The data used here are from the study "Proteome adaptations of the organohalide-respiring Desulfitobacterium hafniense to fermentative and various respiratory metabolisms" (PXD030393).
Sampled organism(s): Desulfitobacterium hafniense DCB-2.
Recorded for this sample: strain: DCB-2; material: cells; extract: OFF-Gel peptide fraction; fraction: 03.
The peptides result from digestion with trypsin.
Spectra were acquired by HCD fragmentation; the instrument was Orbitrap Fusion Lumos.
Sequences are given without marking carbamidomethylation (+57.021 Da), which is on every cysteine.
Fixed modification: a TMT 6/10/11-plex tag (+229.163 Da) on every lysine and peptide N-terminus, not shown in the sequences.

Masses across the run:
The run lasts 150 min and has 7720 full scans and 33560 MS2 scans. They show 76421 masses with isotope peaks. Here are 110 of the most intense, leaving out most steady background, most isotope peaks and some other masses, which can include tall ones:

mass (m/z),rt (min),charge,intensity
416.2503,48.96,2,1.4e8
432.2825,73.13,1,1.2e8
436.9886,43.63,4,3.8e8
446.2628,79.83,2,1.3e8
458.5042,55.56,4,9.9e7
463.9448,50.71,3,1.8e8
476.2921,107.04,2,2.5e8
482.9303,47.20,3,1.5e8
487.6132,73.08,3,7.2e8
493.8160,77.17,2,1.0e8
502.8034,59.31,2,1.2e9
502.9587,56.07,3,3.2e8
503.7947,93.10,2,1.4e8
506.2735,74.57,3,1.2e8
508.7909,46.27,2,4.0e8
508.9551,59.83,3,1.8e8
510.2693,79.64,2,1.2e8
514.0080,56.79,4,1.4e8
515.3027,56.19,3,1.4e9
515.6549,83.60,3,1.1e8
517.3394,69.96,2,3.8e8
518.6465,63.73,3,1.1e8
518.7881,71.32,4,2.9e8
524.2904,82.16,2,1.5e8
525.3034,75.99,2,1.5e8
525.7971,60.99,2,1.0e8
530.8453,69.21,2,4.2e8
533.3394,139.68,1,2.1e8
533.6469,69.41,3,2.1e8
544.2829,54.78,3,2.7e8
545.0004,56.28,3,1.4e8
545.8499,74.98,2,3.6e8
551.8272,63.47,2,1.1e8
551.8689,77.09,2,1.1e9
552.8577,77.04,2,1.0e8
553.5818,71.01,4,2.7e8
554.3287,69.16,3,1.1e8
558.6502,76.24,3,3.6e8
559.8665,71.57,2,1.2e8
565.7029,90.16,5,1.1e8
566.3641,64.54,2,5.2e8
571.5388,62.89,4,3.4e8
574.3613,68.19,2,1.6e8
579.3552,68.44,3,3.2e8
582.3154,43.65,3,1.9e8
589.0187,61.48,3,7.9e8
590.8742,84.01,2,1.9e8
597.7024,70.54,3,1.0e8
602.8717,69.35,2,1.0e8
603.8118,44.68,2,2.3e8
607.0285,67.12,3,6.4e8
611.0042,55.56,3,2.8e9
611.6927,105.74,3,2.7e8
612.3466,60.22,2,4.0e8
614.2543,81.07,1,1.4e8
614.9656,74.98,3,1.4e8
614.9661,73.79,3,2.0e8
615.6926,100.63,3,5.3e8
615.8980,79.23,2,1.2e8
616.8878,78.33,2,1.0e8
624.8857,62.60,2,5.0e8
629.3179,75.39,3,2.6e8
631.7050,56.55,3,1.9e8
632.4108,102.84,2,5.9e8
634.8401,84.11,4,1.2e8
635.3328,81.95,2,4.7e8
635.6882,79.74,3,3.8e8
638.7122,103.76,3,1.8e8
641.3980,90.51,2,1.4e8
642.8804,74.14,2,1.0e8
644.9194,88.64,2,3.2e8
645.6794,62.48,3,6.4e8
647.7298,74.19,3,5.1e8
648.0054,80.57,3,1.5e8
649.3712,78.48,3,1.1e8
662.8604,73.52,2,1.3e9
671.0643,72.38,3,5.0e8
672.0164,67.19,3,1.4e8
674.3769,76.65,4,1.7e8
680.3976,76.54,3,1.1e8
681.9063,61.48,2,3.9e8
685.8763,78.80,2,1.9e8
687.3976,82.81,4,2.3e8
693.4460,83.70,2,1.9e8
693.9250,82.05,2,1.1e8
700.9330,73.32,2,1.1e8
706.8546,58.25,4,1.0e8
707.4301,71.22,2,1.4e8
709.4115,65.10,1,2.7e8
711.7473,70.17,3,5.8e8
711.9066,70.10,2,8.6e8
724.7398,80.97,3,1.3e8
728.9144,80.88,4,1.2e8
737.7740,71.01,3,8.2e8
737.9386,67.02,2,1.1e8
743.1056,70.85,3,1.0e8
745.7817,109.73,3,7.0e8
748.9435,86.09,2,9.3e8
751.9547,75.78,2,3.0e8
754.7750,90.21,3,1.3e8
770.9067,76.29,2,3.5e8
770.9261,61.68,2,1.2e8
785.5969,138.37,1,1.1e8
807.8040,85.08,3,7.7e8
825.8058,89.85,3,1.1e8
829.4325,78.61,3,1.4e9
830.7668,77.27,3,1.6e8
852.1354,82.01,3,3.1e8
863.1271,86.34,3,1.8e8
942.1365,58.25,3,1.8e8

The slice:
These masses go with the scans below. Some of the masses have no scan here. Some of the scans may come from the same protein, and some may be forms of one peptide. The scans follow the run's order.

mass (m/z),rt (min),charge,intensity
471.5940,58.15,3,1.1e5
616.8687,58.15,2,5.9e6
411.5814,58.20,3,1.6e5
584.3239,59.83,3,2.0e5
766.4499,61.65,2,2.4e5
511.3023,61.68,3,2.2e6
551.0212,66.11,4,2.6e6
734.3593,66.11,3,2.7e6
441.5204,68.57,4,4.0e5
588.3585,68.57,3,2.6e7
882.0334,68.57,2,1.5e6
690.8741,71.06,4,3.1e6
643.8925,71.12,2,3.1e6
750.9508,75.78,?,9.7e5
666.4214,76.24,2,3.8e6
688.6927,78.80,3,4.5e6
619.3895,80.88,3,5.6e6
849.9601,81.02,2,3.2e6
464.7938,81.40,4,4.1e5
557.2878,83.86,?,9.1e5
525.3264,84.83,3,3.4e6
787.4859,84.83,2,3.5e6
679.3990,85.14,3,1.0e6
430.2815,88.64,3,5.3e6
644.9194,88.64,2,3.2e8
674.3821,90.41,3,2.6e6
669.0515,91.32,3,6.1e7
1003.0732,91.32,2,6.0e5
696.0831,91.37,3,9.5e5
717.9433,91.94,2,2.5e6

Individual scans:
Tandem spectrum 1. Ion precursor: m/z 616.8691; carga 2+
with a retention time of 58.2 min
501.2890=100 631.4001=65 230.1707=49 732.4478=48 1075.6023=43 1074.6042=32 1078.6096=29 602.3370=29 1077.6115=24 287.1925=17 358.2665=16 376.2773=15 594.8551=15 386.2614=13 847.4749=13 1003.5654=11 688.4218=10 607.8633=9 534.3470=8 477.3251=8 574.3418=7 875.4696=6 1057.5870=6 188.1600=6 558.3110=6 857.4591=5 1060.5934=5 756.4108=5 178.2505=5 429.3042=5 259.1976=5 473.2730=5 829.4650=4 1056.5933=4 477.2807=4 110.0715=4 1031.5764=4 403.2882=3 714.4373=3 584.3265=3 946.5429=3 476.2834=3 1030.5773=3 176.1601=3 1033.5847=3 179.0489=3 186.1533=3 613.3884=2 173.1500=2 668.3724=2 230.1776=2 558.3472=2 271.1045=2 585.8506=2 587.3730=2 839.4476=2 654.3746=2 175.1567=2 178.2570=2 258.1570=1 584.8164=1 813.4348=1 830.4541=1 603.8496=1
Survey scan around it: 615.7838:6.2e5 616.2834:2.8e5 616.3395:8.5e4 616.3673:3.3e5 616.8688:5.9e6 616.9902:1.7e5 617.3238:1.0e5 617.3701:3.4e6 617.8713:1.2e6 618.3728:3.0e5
Possible peptides: {"GVDTPGTK": "very high"}
Peaks accounted for:
230.1707 → tag ion
259.1976 → a(1)
287.1925 → b(1)
358.2665 → a(2)
376.2773 → y(1)
386.2614 → b(2)
477.3251 → y(2)
501.2890 → b(3)
534.3470 → y(3)
574.3418 → a(4)
584.3265 → b(4)-H2O
602.3370 → b(4)
607.8633 → prec-H2O^2
613.3884 → y(4)-H2O
631.4001 → y(4)
714.4373 → y(5)-H2O
732.4478 → y(5)
756.4108 → b(6)
829.4650 → y(6)-H2O
830.4541 → y(6)-NH3
839.4476 → b(7)-H2O
847.4749 → y(6)
857.4591 → b(7)
946.5429 → y(7)

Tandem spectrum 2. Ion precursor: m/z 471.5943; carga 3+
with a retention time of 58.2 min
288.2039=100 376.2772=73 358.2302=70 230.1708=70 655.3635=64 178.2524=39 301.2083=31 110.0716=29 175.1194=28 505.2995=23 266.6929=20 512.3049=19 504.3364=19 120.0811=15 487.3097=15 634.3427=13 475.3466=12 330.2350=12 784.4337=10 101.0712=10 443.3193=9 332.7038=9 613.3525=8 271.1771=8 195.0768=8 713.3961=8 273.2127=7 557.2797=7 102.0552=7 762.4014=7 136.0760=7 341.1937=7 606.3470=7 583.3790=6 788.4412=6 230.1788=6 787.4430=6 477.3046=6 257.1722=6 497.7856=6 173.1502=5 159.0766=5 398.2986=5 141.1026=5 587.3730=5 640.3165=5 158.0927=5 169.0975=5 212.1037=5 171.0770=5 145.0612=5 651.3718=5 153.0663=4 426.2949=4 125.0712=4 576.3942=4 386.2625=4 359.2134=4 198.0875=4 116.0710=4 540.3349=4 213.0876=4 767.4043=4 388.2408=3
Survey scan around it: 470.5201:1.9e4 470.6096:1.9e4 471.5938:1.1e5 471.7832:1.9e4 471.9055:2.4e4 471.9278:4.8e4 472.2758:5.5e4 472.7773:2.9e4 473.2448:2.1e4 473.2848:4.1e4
Possible peptides: {"QFEQM[Oxidation]QK": "very high"}
Peaks accounted for:
101.0712 → imm Q
102.0552 → imm E
120.0811 → imm F
230.1708 → tag ion
330.2350 → a(1)
358.2302 → b(1)
376.2772 → y(1)
477.3046 → a(2)
487.3097 → y(2)-NH3
504.3364 → y(2)
505.2995 → b(2)
587.3730 → y(3)-CH4SO
606.3470 → a(3)
634.3427 → b(3)
651.3718 → y(3)
762.4014 → b(4)

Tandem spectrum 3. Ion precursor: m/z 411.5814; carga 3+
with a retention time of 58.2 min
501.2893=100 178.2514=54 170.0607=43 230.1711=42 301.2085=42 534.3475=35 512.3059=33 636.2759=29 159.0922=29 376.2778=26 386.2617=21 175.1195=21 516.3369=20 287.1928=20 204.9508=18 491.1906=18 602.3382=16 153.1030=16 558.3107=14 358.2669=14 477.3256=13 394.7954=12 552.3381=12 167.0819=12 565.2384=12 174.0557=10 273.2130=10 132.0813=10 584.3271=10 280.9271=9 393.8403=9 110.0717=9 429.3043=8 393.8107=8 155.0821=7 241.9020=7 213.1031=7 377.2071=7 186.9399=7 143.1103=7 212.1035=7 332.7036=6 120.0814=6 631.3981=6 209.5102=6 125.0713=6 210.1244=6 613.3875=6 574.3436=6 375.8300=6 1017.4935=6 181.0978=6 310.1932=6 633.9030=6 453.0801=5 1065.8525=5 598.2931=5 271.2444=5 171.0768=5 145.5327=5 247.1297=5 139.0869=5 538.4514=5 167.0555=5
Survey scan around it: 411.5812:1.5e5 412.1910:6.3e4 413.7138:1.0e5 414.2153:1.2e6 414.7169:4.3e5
The same neutral mass as scan 1, in a different charge state and at about the same time. The peaks in common include that scan's b(1), b(2), b(3), b(4), y(1), y(2), y(3) and y(4).
Possible peptides: {"GVDTPGTK": "very high"}
Peaks accounted for:
230.1711 → tag ion
287.1928 → b(1)
358.2669 → a(2)
376.2778 → y(1)
386.2617 → b(2)
477.3256 → y(2)
501.2893 → b(3)
516.3369 → y(3)-H2O
534.3475 → y(3)
574.3436 → a(4)
584.3271 → b(4)-H2O
602.3382 → b(4)
613.3875 → y(4)-H2O
631.3981 → y(4)

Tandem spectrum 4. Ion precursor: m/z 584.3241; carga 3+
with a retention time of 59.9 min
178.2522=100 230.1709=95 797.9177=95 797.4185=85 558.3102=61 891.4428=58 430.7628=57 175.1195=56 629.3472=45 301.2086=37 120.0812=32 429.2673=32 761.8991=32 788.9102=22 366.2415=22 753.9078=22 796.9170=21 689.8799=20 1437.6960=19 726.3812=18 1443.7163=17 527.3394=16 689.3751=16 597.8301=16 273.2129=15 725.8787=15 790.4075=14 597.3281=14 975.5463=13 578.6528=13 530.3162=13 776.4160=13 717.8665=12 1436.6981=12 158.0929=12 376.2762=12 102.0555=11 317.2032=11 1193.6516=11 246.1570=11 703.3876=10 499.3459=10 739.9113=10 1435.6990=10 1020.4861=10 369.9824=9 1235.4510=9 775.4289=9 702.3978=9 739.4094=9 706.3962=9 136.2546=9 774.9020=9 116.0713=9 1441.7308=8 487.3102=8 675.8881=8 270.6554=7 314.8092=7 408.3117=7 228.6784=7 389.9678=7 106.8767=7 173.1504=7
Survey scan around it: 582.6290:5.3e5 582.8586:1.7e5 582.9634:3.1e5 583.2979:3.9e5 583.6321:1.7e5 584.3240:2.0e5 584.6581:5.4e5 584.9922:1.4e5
Possible peptides: {"AQEAFDEKQAR": "very high"}
Peaks accounted for:
102.0555 → imm E
120.0812 → imm F
158.0929 → y(1)-NH3
175.1195 → y(1)
230.1709 → tag ion
246.1570 → y(2)
273.2129 → a(1)
301.2086 → b(1)
366.2415 → y(4)^2
429.2673 → b(2)
430.7628 → y(5)^2
487.3102 → int. EK
530.3162 → a(3)
558.3102 → b(3)
578.6528 → prec-NH3^3
597.3281 → y(8)^2
597.8301 → y(8)^2 iso1
629.3472 → b(4)
689.3751 → b(8)^2
689.8799 → b(8)^2 iso1
725.8787 → y(10)^2
726.3812 → y(10)^2 iso1
776.4160 → b(5)
891.4428 → b(6)
975.5463 → y(6)
1020.4861 → b(7)
1193.6516 → y(8)

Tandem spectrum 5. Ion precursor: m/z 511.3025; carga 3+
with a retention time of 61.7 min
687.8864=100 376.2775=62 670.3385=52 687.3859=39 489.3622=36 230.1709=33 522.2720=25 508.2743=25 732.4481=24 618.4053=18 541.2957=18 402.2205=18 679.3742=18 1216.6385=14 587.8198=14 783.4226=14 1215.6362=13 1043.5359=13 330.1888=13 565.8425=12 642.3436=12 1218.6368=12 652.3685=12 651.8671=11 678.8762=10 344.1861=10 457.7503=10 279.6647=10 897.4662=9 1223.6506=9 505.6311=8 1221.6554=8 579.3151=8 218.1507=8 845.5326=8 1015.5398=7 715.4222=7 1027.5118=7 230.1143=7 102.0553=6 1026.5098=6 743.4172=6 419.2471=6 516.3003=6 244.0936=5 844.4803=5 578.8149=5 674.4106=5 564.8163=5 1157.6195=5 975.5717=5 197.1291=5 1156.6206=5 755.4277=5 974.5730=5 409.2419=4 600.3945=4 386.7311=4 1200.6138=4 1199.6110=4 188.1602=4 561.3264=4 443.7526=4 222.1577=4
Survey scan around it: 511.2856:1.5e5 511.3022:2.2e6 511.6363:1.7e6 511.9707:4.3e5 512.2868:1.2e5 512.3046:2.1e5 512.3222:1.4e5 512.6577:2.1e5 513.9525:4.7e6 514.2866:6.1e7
Possible peptides: {"GDREINEIK": "very high"}
Peaks accounted for:
102.0553 → imm E
230.1709 → tag ion
244.0936 → int. NE
279.6647 → b(3)^2
344.1861 → b(4)^2
376.2775 → y(1)
402.2205 → b(2)
457.7503 → b(6)^2
489.3622 → y(2)
505.6311 → prec-NH3^3
522.2720 → b(7)^2
541.2957 → b(3)-NH3
565.8425 → y(7)^2
578.8149 → b(8)^2
600.3945 → y(3)-H2O
618.4053 → y(3)
670.3385 → b(4)-NH3
715.4222 → y(4)-NH3
732.4481 → y(4)
783.4226 → b(5)-NH3
845.5326 → y(5)
897.4662 → b(6)-NH3
974.5730 → y(6)
975.5717 → y(6) iso1
1015.5398 → a(7)
1026.5098 → b(7)-NH3
1027.5118 → b(7)-NH3 iso1
1043.5359 → b(7)
1156.6206 → b(8)
1157.6195 → b(8) iso1

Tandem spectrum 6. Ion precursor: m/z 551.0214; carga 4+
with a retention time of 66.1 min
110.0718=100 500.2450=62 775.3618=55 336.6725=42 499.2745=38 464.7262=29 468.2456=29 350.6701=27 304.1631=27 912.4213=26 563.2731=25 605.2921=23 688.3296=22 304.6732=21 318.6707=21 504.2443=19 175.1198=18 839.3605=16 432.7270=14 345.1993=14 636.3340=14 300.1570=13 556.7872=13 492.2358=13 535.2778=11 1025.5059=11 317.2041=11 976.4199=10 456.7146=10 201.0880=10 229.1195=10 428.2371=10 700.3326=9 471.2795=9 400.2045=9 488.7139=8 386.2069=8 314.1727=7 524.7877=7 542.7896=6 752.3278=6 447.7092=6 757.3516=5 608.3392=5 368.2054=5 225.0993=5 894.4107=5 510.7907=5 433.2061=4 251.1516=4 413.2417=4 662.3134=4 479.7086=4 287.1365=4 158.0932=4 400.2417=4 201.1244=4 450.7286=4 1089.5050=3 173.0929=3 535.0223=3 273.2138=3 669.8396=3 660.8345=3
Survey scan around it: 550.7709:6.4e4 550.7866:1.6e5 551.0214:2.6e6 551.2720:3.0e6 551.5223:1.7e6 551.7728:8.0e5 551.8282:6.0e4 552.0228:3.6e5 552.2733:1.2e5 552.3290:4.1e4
Possible peptides: {"DM[Oxidation]AHVEAIIHSM[Oxidation]TAEER": "very high"}
Peaks accounted for:
110.0718 → imm H
158.0932 → y(1)-NH3
173.0929 → int. TA
175.1198 → y(1)
201.0880 → int. EA
201.1244 → int. VE-CO
225.0993 → int. HS
229.1195 → int. VE
251.1516 → int. IH
287.1365 → y(2)-NH3
300.1570 → int. VEA
304.1631 → y(2)
314.1727 → int. EAI
317.2041 → a(1)
345.1993 → b(1)
350.6701 → b(4)^2
400.2045 → b(5)^2
413.2417 → int. VEAI
428.2371 → b(2)-CH4SO
433.2061 → y(3)
456.7146 → y(8)-CH4SO^2
464.7262 → b(6)^2
479.7086 → y(8)-H2O^2
488.7139 → y(8)^2
492.2358 → b(2)
499.2745 → b(3)-CH4SO
500.2450 → b(7)^2
504.2443 → y(4)
535.0223 → prec-CH4SO^4
535.2778 → a(3)
556.7872 → b(8)^2
563.2731 → b(3)
605.2921 → y(5)
636.3340 → b(4)-CH4SO
688.3296 → y(6)-CH4SO
700.3326 → b(4)
752.3278 → y(6)
775.3618 → y(7)-CH4SO
839.3605 → y(7)
912.4213 → y(8)-CH4SO
976.4199 → y(8)
1025.5059 → y(9)-CH4SO
1089.5050 → y(9)

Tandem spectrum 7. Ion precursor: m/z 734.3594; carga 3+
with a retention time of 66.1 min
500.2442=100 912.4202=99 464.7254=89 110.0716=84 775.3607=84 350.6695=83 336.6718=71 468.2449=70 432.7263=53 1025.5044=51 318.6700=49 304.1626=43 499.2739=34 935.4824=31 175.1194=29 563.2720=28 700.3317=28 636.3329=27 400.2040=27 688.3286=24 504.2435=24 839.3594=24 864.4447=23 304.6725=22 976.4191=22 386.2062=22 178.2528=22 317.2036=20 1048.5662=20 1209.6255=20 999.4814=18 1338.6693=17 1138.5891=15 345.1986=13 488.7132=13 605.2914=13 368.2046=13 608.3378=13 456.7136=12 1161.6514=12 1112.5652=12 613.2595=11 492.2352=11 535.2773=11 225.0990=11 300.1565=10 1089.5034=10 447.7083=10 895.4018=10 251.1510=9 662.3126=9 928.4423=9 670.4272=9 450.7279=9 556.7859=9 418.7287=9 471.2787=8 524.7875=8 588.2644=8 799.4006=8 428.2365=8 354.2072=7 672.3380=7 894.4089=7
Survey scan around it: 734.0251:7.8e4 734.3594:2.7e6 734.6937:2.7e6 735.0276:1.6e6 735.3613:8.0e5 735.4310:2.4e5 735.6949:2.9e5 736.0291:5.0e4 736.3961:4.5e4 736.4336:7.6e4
The same neutral mass as scan 6, at another charge and at about the same time. Recurring here: scan 6's y(1), y(2), y(4), y(5), y(7), y(8), y(8)^2 and y(9).
Possible peptides: {"DM[Oxidation]AHVEAIIHSM[Oxidation]TAEER": "very high"}
Peaks accounted for:
110.0716 → imm H
175.1194 → y(1)
225.0990 → int. HS
251.1510 → int. IH
300.1565 → int. VEA
304.1626 → y(2)
317.2036 → a(1)
345.1986 → b(1)
350.6695 → b(4)^2
400.2040 → b(5)^2
428.2365 → b(2)-CH4SO
456.7136 → y(8)-CH4SO^2
464.7254 → b(6)^2
488.7132 → y(8)^2
492.2352 → b(2)
499.2739 → b(3)-CH4SO
500.2442 → b(7)^2
504.2435 → y(4)
535.2773 → a(3)
556.7859 → b(8)^2
563.2720 → b(3)
588.2644 → y(5)-NH3
605.2914 → y(5)
636.3329 → b(4)-CH4SO
672.3380 → a(4)
688.3286 → y(6)-CH4SO
700.3317 → b(4)
775.3607 → y(7)-CH4SO
799.4006 → b(5)
839.3594 → y(7)
864.4447 → b(6)-CH4SO
912.4202 → y(8)-CH4SO
928.4423 → b(6)
935.4824 → b(7)-CH4SO
976.4191 → y(8)
999.4814 → b(7)
1025.5044 → y(9)-CH4SO
1048.5662 → b(8)-CH4SO
1089.5034 → y(9)
1112.5652 → b(8)
1138.5891 → y(10)-CH4SO
1161.6514 → b(9)-CH4SO
1209.6255 → y(11)-CH4SO
1338.6693 → y(12)-CH4SO

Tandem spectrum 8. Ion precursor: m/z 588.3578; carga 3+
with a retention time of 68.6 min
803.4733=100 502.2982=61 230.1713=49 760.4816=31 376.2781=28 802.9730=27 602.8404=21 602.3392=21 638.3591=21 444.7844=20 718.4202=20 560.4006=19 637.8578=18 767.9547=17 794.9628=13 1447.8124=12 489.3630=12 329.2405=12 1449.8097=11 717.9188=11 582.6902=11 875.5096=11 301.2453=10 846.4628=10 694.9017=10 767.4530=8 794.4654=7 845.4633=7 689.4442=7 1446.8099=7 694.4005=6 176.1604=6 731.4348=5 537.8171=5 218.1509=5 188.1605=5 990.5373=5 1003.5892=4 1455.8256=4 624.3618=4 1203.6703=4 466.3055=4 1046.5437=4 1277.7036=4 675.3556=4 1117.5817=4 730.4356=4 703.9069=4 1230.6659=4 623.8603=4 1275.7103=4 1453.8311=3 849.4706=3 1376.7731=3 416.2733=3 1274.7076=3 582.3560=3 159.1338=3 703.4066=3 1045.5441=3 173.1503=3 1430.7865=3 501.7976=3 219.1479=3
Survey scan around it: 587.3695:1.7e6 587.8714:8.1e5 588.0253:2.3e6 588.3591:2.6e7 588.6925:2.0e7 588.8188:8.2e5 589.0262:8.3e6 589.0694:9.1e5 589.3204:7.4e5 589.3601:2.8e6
Possible peptides: {"VSKDDAEAIK": "very high"}
Peaks accounted for:
230.1713 → tag ion
301.2453 → a(1)
329.2405 → b(1)
376.2781 → y(1)
416.2733 → b(2)
444.7844 → b(4)^2
489.3630 → y(2)
502.2982 → b(5)^2
537.8171 → b(6)^2
560.4006 → y(3)
582.3560 → prec-H2O^3
602.3392 → b(7)^2
602.8404 → b(7)^2 iso1
637.8578 → b(8)^2
638.3591 → b(8)^2 iso1
675.3556 → int. SKDD
689.4442 → y(4)
694.4005 → b(9)^2
694.9017 → b(9)^2 iso1
717.9188 → y(9)^2
760.4816 → y(5)
875.5096 → y(6)
990.5373 → y(7)
1003.5892 → b(5)
1203.6703 → b(7)
1274.7076 → b(8)
1275.7103 → b(8) iso1

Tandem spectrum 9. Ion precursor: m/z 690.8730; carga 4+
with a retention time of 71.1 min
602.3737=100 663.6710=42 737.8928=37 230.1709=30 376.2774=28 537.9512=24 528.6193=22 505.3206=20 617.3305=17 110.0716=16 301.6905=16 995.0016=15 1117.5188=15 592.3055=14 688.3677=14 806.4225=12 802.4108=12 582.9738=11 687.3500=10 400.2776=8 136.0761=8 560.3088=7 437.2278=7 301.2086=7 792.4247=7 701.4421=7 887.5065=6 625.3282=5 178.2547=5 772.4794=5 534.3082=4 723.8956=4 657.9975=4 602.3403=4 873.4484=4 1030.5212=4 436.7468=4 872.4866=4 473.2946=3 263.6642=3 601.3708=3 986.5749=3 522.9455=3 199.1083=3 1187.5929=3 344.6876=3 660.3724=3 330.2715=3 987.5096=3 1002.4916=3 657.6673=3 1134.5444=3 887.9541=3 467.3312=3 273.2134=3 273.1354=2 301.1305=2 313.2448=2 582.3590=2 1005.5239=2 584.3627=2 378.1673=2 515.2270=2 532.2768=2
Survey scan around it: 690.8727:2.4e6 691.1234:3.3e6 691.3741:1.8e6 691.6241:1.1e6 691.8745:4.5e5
Possible peptides: {"AVCGANAEDKHYVDAVPEK": "very high"}
Peaks accounted for:
110.0716 → imm H
136.0761 → imm Y
230.1709 → tag ion
273.1354 → int. HY-CO
273.2134 → a(1)
301.1305 → int. HY
301.2086 → b(1)
301.6905 → y(3)^2
376.2774 → y(1)
378.1673 → int. YVD
400.2776 → b(2)
473.2946 → int. DK
505.3206 → y(2)
515.2270 → int. HYVD
537.9512 → b(11)^3
560.3088 → b(3)
584.3627 → y(3)-H2O
592.3055 → b(12)^3
602.3403 → int. EDK
602.3737 → y(3)
617.3305 → b(4)
625.3282 → b(13)^3
660.3724 → a(5)
663.6710 → b(14)^3
687.3500 → b(15)^3
688.3677 → b(5)
701.4421 → y(4)
737.8928 → b(10)^2
772.4794 → y(5)
802.4108 → b(6)
806.4225 → b(11)^2
873.4484 → b(7)
887.5065 → y(6)
887.9541 → b(12)^2
986.5749 → y(7)
995.0016 → b(14)^2
1002.4916 → b(8)
1030.5212 → b(15)^2
1117.5188 → b(9)

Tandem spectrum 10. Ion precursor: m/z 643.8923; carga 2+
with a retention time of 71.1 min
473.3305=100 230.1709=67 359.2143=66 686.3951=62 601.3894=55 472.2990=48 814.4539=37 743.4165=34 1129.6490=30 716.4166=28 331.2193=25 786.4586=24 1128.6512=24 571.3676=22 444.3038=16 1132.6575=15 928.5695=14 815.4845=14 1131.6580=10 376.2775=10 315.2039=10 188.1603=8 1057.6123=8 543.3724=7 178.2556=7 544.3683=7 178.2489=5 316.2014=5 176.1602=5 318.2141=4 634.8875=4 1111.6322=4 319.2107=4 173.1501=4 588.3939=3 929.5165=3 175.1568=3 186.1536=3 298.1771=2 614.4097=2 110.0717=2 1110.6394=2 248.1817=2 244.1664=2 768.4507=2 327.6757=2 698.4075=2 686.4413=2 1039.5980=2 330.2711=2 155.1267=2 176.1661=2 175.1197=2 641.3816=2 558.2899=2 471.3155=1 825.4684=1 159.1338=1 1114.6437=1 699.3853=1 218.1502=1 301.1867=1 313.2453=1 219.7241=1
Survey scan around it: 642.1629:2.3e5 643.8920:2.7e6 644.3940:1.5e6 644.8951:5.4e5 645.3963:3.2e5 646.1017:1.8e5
Possible peptides: {"ELVDGAPK": "very high"}
Peaks accounted for:
230.1709 → tag ion
331.2193 → a(1)
359.2143 → b(1)
376.2775 → y(1)
444.3038 → a(2)
472.2990 → b(2)
473.3305 → y(2)
543.3724 → a(3)
544.3683 → y(3)
571.3676 → b(3)
601.3894 → y(4)
634.8875 → prec-H2O^2
686.3951 → b(4)
698.4075 → y(5)-H2O
699.3853 → y(5)-NH3
716.4166 → y(5)
743.4165 → b(5)
786.4586 → a(6)
814.4539 → b(6)
815.4845 → y(6)
928.5695 → y(7)

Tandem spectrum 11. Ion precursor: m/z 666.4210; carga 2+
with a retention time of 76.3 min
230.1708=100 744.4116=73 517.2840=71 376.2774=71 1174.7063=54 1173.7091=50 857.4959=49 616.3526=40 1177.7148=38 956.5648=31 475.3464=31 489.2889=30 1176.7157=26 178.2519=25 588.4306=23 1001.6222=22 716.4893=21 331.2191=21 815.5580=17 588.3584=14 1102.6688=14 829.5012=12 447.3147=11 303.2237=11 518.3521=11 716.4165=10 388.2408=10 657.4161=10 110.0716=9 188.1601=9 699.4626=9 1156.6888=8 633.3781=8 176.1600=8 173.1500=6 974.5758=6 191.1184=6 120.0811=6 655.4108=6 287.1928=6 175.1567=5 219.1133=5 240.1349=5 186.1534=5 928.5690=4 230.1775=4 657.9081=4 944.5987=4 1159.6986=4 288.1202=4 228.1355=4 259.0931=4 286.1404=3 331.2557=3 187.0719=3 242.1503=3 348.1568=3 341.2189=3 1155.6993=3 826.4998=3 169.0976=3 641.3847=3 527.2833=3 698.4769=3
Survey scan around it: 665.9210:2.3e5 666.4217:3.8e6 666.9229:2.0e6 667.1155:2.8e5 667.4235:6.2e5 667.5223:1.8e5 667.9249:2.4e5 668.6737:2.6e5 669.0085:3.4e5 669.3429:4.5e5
Possible peptides: {"TGEVQLVK": "very high"}
Peaks accounted for:
187.0719 → int. GE
228.1355 → int. VQ
230.1708 → tag ion
242.1503 → int. QL
286.1404 → int. GEV
303.2237 → a(1)
331.2191 → b(1)
341.2189 → int. VQL
376.2774 → y(1)
388.2408 → b(2)
475.3464 → y(2)
489.2889 → a(3)
517.2840 → b(3)
588.3584 → a(4)
588.4306 → y(3)
616.3526 → b(4)
657.4161 → prec-H2O^2
657.9081 → prec-NH3^2
698.4769 → y(4)-H2O
699.4626 → y(4)-NH3
716.4165 → a(5)
716.4893 → y(4)
744.4116 → b(5)
815.5580 → y(5)
829.5012 → a(6)
857.4959 → b(6)
928.5690 → a(7)
944.5987 → y(6)
956.5648 → b(7)
1001.6222 → y(7)

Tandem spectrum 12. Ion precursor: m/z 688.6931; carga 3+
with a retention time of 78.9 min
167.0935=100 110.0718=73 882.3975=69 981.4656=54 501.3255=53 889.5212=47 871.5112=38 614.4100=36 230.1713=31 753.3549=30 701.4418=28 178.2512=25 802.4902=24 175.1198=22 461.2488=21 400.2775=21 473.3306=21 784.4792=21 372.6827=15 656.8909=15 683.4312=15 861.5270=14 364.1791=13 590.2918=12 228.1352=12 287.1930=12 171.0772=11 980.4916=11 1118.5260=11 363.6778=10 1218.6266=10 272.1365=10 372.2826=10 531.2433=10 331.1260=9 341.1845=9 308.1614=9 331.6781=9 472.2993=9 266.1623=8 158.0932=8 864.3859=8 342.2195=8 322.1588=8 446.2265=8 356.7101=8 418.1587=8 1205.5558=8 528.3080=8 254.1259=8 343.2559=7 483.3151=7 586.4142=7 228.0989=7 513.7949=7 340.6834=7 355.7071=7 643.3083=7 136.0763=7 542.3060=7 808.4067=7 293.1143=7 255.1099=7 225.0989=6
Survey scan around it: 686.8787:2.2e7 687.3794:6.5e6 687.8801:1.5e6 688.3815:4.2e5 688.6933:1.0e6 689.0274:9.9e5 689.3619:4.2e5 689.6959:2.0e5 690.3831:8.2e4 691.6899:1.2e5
Possible peptides: unknown

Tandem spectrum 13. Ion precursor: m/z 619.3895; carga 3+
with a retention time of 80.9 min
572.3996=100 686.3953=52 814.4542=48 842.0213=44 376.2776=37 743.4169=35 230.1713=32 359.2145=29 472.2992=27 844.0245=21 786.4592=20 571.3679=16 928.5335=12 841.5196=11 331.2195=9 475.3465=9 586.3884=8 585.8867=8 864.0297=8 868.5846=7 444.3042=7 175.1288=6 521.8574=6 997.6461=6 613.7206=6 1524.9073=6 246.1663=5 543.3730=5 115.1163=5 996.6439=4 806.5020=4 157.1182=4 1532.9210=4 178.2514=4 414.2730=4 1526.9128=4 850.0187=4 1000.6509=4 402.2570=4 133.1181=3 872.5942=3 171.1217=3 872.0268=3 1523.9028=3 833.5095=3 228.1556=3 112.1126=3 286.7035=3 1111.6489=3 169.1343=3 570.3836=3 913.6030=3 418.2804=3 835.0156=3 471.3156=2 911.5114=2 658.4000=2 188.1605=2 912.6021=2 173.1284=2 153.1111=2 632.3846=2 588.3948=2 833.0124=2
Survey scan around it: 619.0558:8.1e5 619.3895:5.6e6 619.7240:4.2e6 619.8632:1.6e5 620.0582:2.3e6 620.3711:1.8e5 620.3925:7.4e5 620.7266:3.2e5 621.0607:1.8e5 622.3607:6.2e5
Possible peptides: {"ELVDGAP[Oxidation]KPVK": "low", "ELVDGAPKP[Oxidation]VK": "very low"}
The site of the modification is ambiguous.
Peaks accounted for under the best match:
230.1713 → tag ion
286.7035 → y(3)^2
331.2195 → a(1)
359.2145 → b(1)
376.2776 → y(1)
444.3042 → a(2)
471.3156 → int. P[Oxidation]K
472.2992 → b(2)
475.3465 → y(2)
521.8574 → y(5)^2
543.3730 → a(3)
571.3679 → b(3)
572.3996 → y(3)
585.8867 → y(7)^2
586.3884 → y(7)^2 iso1
613.7206 → prec-NH3^3
658.4000 → a(4)
686.3953 → b(4)
743.4169 → b(5)
786.4592 → a(6)
814.4542 → b(6)

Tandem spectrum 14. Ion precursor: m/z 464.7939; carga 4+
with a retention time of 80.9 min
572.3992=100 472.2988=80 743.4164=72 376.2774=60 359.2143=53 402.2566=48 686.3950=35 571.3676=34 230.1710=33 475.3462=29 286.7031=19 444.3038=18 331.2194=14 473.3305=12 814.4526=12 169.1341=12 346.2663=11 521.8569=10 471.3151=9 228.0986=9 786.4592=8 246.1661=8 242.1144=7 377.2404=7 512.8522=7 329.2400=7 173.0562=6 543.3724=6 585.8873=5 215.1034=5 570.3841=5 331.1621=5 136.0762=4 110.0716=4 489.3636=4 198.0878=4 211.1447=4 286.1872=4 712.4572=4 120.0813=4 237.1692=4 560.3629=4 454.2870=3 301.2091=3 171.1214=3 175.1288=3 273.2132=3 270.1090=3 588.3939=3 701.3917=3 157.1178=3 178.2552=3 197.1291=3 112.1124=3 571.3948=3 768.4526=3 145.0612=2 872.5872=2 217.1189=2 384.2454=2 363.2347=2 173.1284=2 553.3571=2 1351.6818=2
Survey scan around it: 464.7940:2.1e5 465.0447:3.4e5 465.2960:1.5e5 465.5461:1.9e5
Possible peptides: {"ELVDGAP[Oxidation]KPVK": "low", "ELVDGAPKP[Oxidation]VK": "very low"}
The site of the modification is ambiguous.
Peaks accounted for under the best match:
145.0612 → int. DG-CO
169.1341 → int. PV-CO
173.0562 → int. DG
197.1291 → int. PV
215.1034 → int. VD
230.1710 → tag ion
242.1144 → int. GAP[Oxidation]
286.7031 → y(3)^2
331.2194 → a(1)
359.2143 → b(1)
376.2774 → y(1)
444.3038 → a(2)
454.2870 → b(2)-H2O
471.3151 → int. P[Oxidation]K
472.2988 → b(2)
475.3462 → y(2)
521.8569 → y(5)^2
543.3724 → a(3)
553.3571 → b(3)-H2O
571.3676 → b(3)
572.3992 → y(3)
585.8873 → y(7)^2
686.3950 → b(4)
743.4164 → b(5)
786.4592 → a(6)
814.4526 → b(6)

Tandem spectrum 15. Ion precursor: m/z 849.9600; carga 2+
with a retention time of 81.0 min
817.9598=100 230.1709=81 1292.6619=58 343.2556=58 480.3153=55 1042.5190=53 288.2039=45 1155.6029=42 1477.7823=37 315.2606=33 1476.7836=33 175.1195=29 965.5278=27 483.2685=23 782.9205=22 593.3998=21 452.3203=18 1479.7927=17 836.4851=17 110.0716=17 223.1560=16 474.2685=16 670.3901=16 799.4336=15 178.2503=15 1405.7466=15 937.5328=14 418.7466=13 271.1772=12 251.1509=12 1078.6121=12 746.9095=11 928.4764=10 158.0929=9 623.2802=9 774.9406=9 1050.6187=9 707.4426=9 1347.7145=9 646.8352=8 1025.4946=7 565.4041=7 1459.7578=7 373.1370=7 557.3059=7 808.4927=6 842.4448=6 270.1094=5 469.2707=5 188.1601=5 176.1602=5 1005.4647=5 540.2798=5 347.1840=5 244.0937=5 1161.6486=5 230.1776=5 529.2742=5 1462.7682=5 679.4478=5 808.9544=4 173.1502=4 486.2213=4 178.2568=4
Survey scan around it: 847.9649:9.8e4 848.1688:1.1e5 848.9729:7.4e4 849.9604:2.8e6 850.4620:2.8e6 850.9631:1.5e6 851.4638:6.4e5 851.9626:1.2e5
Possible peptides: {"LHINEELM[Oxidation]GELR": "very high"}
Peaks accounted for:
110.0716 → imm H
158.0929 → y(1)-NH3
175.1195 → y(1)
230.1709 → tag ion
271.1772 → y(2)-NH3
288.2039 → y(2)
315.2606 → a(1)
343.2556 → b(1)
373.1370 → int. NEE
452.3203 → a(2)
474.2685 → y(4)
480.3153 → b(2)
483.2685 → b(6)^2
486.2213 → int. INEE
557.3059 → y(5)-CH4SO
565.4041 → a(3)
593.3998 → b(3)
670.3901 → y(6)-CH4SO
679.4478 → a(4)
707.4426 → b(4)
799.4336 → y(7)-CH4SO
808.4927 → a(5)
817.9598 → prec-CH4SO^2
836.4851 → b(5)
928.4764 → y(8)-CH4SO
937.5328 → a(6)
965.5278 → b(6)
1042.5190 → y(9)-CH4SO
1050.6187 → a(7)
1078.6121 → b(7)
1155.6029 → y(10)-CH4SO
1161.6486 → b(8)-CH4SO
1292.6619 → y(11)-CH4SO
1347.7145 → b(10)-CH4SO

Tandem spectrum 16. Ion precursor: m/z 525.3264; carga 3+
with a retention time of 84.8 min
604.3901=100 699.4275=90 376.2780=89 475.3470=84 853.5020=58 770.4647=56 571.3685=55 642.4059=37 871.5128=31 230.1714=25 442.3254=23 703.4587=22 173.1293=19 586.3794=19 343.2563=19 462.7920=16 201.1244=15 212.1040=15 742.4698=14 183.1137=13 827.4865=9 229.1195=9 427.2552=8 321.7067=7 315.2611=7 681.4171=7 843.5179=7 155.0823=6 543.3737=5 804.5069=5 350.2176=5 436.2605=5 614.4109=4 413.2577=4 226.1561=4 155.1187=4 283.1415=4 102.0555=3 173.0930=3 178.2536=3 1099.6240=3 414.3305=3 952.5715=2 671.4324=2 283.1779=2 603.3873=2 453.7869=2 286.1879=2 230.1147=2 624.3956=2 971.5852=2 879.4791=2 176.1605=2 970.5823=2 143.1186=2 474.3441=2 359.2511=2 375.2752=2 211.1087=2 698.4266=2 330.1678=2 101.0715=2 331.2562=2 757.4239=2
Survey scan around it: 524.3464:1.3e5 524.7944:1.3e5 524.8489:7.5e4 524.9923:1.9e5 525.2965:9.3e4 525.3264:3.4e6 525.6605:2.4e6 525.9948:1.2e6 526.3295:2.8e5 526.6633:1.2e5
Possible peptides: {"LVEAGATVEVK": "very high"}
Peaks accounted for:
102.0555 → imm E
155.0823 → int. AT-H2O
173.0930 → int. AT
173.1293 → int. TV-CO
183.1137 → int. TV-H2O
201.1244 → int. TV
211.1087 → int. VE-H2O
212.1040 → int. GAT-H2O
229.1195 → int. VE
230.1147 → int. GAT
230.1714 → tag ion
315.2611 → a(1)
330.1678 → int. TVE
343.2563 → b(1)
359.2511 → y(1)-NH3
376.2780 → y(1)
414.3305 → a(2)
442.3254 → b(2)
475.3470 → y(2)
543.3737 → a(3)
571.3685 → b(3)
586.3794 → y(3)-H2O
604.3901 → y(3)
614.4109 → a(4)
624.3956 → b(4)-H2O
642.4059 → b(4)
671.4324 → a(5)
681.4171 → b(5)-H2O
699.4275 → b(5)
703.4587 → y(4)
742.4698 → a(6)
770.4647 → b(6)
804.5069 → y(5)
843.5179 → a(7)
853.5020 → b(7)-H2O
871.5128 → b(7)
952.5715 → b(8)-H2O
970.5823 → b(8)
971.5852 → b(8) iso1
1099.6240 → b(9)

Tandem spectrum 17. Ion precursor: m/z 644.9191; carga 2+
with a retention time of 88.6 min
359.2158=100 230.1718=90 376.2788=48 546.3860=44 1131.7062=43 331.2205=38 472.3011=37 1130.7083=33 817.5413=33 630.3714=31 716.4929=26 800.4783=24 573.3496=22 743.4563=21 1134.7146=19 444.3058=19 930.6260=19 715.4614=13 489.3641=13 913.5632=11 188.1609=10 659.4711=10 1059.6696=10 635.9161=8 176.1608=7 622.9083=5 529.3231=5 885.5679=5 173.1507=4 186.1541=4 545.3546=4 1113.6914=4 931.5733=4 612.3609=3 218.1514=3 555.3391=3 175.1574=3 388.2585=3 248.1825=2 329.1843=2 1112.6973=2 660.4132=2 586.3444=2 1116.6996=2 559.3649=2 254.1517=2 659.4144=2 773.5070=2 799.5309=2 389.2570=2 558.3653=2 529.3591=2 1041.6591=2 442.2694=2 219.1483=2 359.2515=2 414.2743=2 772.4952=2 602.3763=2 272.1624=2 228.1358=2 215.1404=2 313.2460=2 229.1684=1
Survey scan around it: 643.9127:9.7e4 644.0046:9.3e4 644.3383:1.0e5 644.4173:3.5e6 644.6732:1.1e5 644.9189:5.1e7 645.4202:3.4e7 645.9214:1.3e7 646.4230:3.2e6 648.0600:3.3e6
Possible peptides: {"EITGLGLK": "very high"}
Peaks accounted for:
215.1404 → int. IT
228.1358 → int. GLG
230.1718 → tag ion
254.1517 → int. ITG-H2O
272.1624 → int. ITG
329.1843 → int. TGLG
331.2205 → a(1)
359.2158 → b(1)
359.2515 → y(1)-NH3
376.2788 → y(1)
444.3058 → a(2)
472.3011 → b(2)
489.3641 → y(2)
529.3591 → y(3)-NH3
545.3546 → a(3)
546.3860 → y(3)
555.3391 → b(3)-H2O
573.3496 → b(3)
602.3763 → a(4)
612.3609 → b(4)-H2O
630.3714 → b(4)
635.9161 → prec-H2O^2
659.4711 → y(4)
715.4614 → a(5)
716.4929 → y(5)
743.4563 → b(5)
799.5309 → y(6)-H2O
800.4783 → b(6)
817.5413 → y(6)
885.5679 → a(7)
913.5632 → b(7)
930.6260 → y(7)

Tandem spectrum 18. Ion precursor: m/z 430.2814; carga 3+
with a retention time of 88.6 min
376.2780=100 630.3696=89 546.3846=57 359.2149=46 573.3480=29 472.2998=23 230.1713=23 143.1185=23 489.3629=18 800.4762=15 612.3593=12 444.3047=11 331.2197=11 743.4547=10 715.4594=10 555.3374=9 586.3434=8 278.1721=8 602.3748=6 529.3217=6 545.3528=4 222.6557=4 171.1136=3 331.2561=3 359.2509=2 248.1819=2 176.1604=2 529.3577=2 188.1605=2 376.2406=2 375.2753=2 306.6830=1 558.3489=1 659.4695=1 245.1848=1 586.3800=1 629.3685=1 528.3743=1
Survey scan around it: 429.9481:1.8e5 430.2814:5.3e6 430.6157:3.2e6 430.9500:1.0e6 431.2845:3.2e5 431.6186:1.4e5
Same neutral mass as scan 17, in a different charge state and at about the same time. Shared peaks include scan 17's b(3), b(4), b(5), b(6), y(1), y(2), y(3) and y(4).
Possible peptides: {"EITGLGLK": "very high"}
Peaks accounted for:
143.1185 → int. GL-CO
171.1136 → int. GL
230.1713 → tag ion
245.1848 → y(2)^2
331.2197 → a(1)
359.2149 → b(1)
359.2509 → y(1)-NH3
376.2780 → y(1)
444.3047 → a(2)
472.2998 → b(2)
489.3629 → y(2)
528.3743 → y(3)-H2O
529.3577 → y(3)-NH3
545.3528 → a(3)
546.3846 → y(3)
555.3374 → b(3)-H2O
573.3480 → b(3)
602.3748 → a(4)
612.3593 → b(4)-H2O
630.3696 → b(4)
659.4695 → y(4)
715.4594 → a(5)
743.4547 → b(5)
800.4762 → b(6)

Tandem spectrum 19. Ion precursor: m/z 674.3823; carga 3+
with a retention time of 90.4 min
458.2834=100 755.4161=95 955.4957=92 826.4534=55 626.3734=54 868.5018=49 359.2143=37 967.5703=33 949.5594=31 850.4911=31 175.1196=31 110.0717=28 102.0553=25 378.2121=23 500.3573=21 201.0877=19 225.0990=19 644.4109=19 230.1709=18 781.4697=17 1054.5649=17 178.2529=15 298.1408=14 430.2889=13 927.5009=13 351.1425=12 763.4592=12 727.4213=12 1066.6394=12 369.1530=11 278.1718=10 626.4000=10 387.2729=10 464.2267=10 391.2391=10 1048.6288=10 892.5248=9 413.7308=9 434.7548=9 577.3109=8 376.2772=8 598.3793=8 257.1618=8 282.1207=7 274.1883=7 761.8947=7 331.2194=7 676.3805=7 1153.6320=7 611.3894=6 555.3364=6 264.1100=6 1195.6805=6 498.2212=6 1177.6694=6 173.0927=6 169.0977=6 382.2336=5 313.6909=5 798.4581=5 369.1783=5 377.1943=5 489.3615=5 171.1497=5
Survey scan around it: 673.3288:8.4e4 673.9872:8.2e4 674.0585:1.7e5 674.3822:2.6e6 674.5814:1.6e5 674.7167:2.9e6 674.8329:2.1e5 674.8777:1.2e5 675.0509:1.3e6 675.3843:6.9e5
Possible peptides: {"EVPAEAEVVSH[Oxidation]QLLVR": "low"}
Peaks accounted for:
102.0553 → imm E
110.0717 → imm H
169.0977 → int. PA
173.0927 → int. AE-CO
175.1196 → y(1)
201.0877 → int. AE
230.1709 → tag ion
257.1618 → y(2)-NH3
274.1883 → y(2)
282.1207 → int. H[Oxidation]Q
298.1408 → int. PAE
331.2194 → a(1)
351.1425 → int. SH[Oxidation]Q-H2O
359.2143 → b(1)
369.1530 → int. SH[Oxidation]Q
369.1783 → int. PAEA
387.2729 → y(3)
391.2391 → y(6)^2
430.2889 → a(2)
434.7548 → y(7)^2
458.2834 → b(2)
498.2212 → int. PAEAE
500.3573 → y(4)
555.3364 → b(3)
598.3793 → a(4)
611.3894 → y(5)-NH3
626.3734 → b(4)
727.4213 → a(5)
755.4161 → b(5)
781.4697 → y(6)
798.4581 → a(6)
826.4534 → b(6)
850.4911 → y(7)-H2O
868.5018 → y(7)
927.5009 → a(7)
949.5594 → y(8)-H2O
955.4957 → b(7)
967.5703 → y(8)
1048.6288 → y(9)-H2O
1054.5649 → b(8)
1066.6394 → y(9)
1153.6320 → b(9)
1177.6694 → y(10)-H2O
1195.6805 → y(10)

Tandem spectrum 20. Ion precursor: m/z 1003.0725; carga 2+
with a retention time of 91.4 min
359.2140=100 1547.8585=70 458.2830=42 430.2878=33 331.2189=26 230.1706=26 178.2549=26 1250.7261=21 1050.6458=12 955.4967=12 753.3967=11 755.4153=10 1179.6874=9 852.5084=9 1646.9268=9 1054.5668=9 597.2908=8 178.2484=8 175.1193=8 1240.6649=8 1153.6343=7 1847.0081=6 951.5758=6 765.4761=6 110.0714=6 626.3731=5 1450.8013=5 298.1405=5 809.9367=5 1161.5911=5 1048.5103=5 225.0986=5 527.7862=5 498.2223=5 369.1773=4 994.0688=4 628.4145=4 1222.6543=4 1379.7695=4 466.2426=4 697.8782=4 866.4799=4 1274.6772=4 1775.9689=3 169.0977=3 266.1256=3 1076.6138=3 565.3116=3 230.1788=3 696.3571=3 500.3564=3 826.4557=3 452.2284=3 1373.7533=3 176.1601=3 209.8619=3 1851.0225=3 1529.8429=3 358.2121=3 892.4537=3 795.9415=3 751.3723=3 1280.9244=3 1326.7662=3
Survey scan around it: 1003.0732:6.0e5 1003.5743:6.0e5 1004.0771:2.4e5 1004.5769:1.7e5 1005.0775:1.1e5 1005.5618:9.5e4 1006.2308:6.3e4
Possible peptides: {"EVPAEAEVVSHQLLVR": "very high"}
Peaks accounted for:
110.0714 → imm H
169.0977 → int. PA
175.1193 → y(1)
225.0986 → int. SH
230.1706 → tag ion
266.1256 → int. HQ
298.1405 → int. PAE
331.2189 → a(1)
359.2140 → b(1)
369.1773 → int. PAEA
430.2878 → a(2)
452.2284 → int. VSHQ
458.2830 → b(2)
466.2426 → int. SHQL
498.2223 → int. PAEAE
500.3564 → y(4)
597.2908 → int. PAEAEV
626.3731 → b(4)
628.4145 → y(5)
753.3967 → b(12)^2
755.4153 → b(5)
765.4761 → y(6)
809.9367 → b(13)^2
826.4557 → b(6)
852.5084 → y(7)
866.4799 → b(14)^2
951.5758 → y(8)
955.4967 → b(7)
994.0688 → prec-H2O^2
1050.6458 → y(9)
1054.5668 → b(8)
1153.6343 → b(9)
1179.6874 → y(10)
1222.6543 → b(10)-H2O
1240.6649 → b(10)
1250.7261 → y(11)
1379.7695 → y(12)
1450.8013 → y(13)
1529.8429 → y(14)-H2O
1547.8585 → y(14)
1646.9268 → y(15)

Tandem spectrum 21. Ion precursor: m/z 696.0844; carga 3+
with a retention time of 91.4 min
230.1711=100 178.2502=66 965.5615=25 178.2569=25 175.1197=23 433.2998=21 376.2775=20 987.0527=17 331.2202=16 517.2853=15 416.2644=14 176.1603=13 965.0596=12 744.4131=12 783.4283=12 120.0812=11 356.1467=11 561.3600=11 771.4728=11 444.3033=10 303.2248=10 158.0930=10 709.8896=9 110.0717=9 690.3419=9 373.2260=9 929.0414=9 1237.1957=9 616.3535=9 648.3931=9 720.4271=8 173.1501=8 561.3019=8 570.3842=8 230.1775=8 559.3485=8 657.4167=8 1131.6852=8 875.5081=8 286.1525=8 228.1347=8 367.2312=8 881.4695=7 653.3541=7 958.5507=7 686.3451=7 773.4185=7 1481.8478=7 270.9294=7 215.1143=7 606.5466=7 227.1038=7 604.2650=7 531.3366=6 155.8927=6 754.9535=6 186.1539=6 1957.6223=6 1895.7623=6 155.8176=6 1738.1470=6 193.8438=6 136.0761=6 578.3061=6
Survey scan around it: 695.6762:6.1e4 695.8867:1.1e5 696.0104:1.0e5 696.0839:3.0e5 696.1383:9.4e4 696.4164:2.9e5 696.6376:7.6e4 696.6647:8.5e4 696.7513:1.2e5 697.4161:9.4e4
Relative to scan 11, this peptide measures about 754.40 Da heavier. Shared peaks include scan 11's b(1), b(3), b(4) and b(5).
Possible peptides: {"TGEVQLVKVEELAGR": "very high"}
Peaks accounted for:
158.0930 → y(1)-NH3
175.1197 → y(1)
215.1143 → y(2)-NH3
230.1711 → tag ion
286.1525 → y(3)-NH3
303.2248 → a(1)
331.2202 → b(1)
416.2644 → y(4)
517.2853 → b(3)
616.3535 → b(4)
657.4167 → b(8)^2
744.4131 → b(5)
771.4728 → b(10)^2
773.4185 → y(7)

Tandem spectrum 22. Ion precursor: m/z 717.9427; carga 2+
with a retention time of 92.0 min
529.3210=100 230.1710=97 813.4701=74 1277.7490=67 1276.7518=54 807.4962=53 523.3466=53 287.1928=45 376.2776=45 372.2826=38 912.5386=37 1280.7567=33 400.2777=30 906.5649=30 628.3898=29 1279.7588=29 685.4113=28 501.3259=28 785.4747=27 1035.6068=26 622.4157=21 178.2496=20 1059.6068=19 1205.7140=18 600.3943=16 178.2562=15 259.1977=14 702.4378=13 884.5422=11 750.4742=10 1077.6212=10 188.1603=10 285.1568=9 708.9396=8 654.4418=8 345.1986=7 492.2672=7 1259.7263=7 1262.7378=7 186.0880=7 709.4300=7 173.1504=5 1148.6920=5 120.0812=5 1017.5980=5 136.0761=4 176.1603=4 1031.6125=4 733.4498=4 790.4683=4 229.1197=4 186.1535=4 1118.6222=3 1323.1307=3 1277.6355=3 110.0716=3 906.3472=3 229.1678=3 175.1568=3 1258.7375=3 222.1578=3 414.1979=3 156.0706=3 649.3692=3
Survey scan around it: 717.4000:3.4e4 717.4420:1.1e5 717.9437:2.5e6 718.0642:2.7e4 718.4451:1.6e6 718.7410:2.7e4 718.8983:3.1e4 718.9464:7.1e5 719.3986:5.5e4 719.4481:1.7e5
Possible peptides: {"GIEVGQVFK": "very high"}
Peaks accounted for:
120.0812 → imm F
186.0880 → int. GQ
229.1197 → int. EV
230.1710 → tag ion
259.1977 → a(1)
285.1568 → int. VGQ
287.1928 → b(1)
372.2826 → a(2)
376.2776 → y(1)
400.2777 → b(2)
414.1979 → int. EVGQ
501.3259 → a(3)
523.3466 → y(2)
529.3210 → b(3)
600.3943 → a(4)
622.4157 → y(3)
628.3898 → b(4)
685.4113 → b(5)
708.9396 → prec-H2O^2
709.4300 → prec-NH3^2
733.4498 → y(4)-NH3
750.4742 → y(4)
785.4747 → a(6)
790.4683 → y(5)-NH3
807.4962 → y(5)
813.4701 → b(6)
884.5422 → a(7)
906.5649 → y(6)
912.5386 → b(7)
1017.5980 → y(7)-H2O
1031.6125 → a(8)
1035.6068 → y(7)
1059.6068 → b(8)
1148.6920 → y(8)

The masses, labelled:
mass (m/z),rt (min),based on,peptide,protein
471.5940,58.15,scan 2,QFEQM[Oxidation]QK,ffh
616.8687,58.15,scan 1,GVDTPGTK,proS
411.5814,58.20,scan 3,GVDTPGTK,proS
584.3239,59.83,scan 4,AQEAFDEKQAR,ffh
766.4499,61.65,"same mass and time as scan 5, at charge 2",GDREINEIK,proS
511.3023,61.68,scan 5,GDREINEIK,proS
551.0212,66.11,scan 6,DM[Oxidation]AHVEAIIHSM[Oxidation]TAEER,ffh
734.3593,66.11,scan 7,DM[Oxidation]AHVEAIIHSM[Oxidation]TAEER,ffh
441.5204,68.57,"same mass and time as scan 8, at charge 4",VSKDDAEAIK,rplL
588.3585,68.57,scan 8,VSKDDAEAIK,rplL
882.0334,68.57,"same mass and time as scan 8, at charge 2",VSKDDAEAIK,rplL
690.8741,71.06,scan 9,AVCGANAEDKHYVDAVPEK,proS
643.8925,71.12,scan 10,ELVDGAPK,rplL
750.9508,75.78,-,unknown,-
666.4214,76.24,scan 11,TGEVQLVK,proS
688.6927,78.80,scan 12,unknown,-
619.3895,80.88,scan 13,ELVDGAP[Oxidation]KPVK (only a guess),"rplL, if the peptide is right"
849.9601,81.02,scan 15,LHINEELM[Oxidation]GELR,ffh
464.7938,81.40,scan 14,ELVDGAP[Oxidation]KPVK (only a guess),"rplL, if the peptide is right"
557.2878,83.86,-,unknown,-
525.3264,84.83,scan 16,LVEAGATVEVK,rplL
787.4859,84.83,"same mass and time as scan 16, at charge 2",LVEAGATVEVK,rplL
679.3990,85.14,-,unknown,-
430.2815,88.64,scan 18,EITGLGLK,rplL
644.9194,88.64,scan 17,EITGLGLK,rplL
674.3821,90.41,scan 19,EVPAEAEVVSH[Oxidation]QLLVR (only a guess),"proS, if the peptide is right"
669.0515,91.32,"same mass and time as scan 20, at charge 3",EVPAEAEVVSHQLLVR,proS
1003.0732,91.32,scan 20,EVPAEAEVVSHQLLVR,proS
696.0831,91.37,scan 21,TGEVQLVKVEELAGR,proS
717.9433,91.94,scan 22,GIEVGQVFK,proS

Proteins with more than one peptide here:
- Scans 1, 3, 5, 9, 11, 20, 21 and 22: 7 peptides of Proline--tRNA ligase (proS, B8FR28). These scans cover residues 13-28, 255-262, 297-305, 358-376, 407-415 and 549-563 of its 575 residues. Scan 19 may belong here too.
- Scans 2, 4, 6, 7 and 15: 4 peptides of Signal recognition particle protein (ffh, B8FRL7). These scans cover residues 193-204, 305-315, 367-383 and 414-420 of its 453 residues.
- Scans 8, 10, 16, 17 and 18: 4 peptides of Large ribosomal subunit protein bL12 (rplL, B8G1V3). These scans cover residues 78-85, 89-96, 102-111 and 114-124 of its 124 residues. Scans 13 and 14 may belong here too.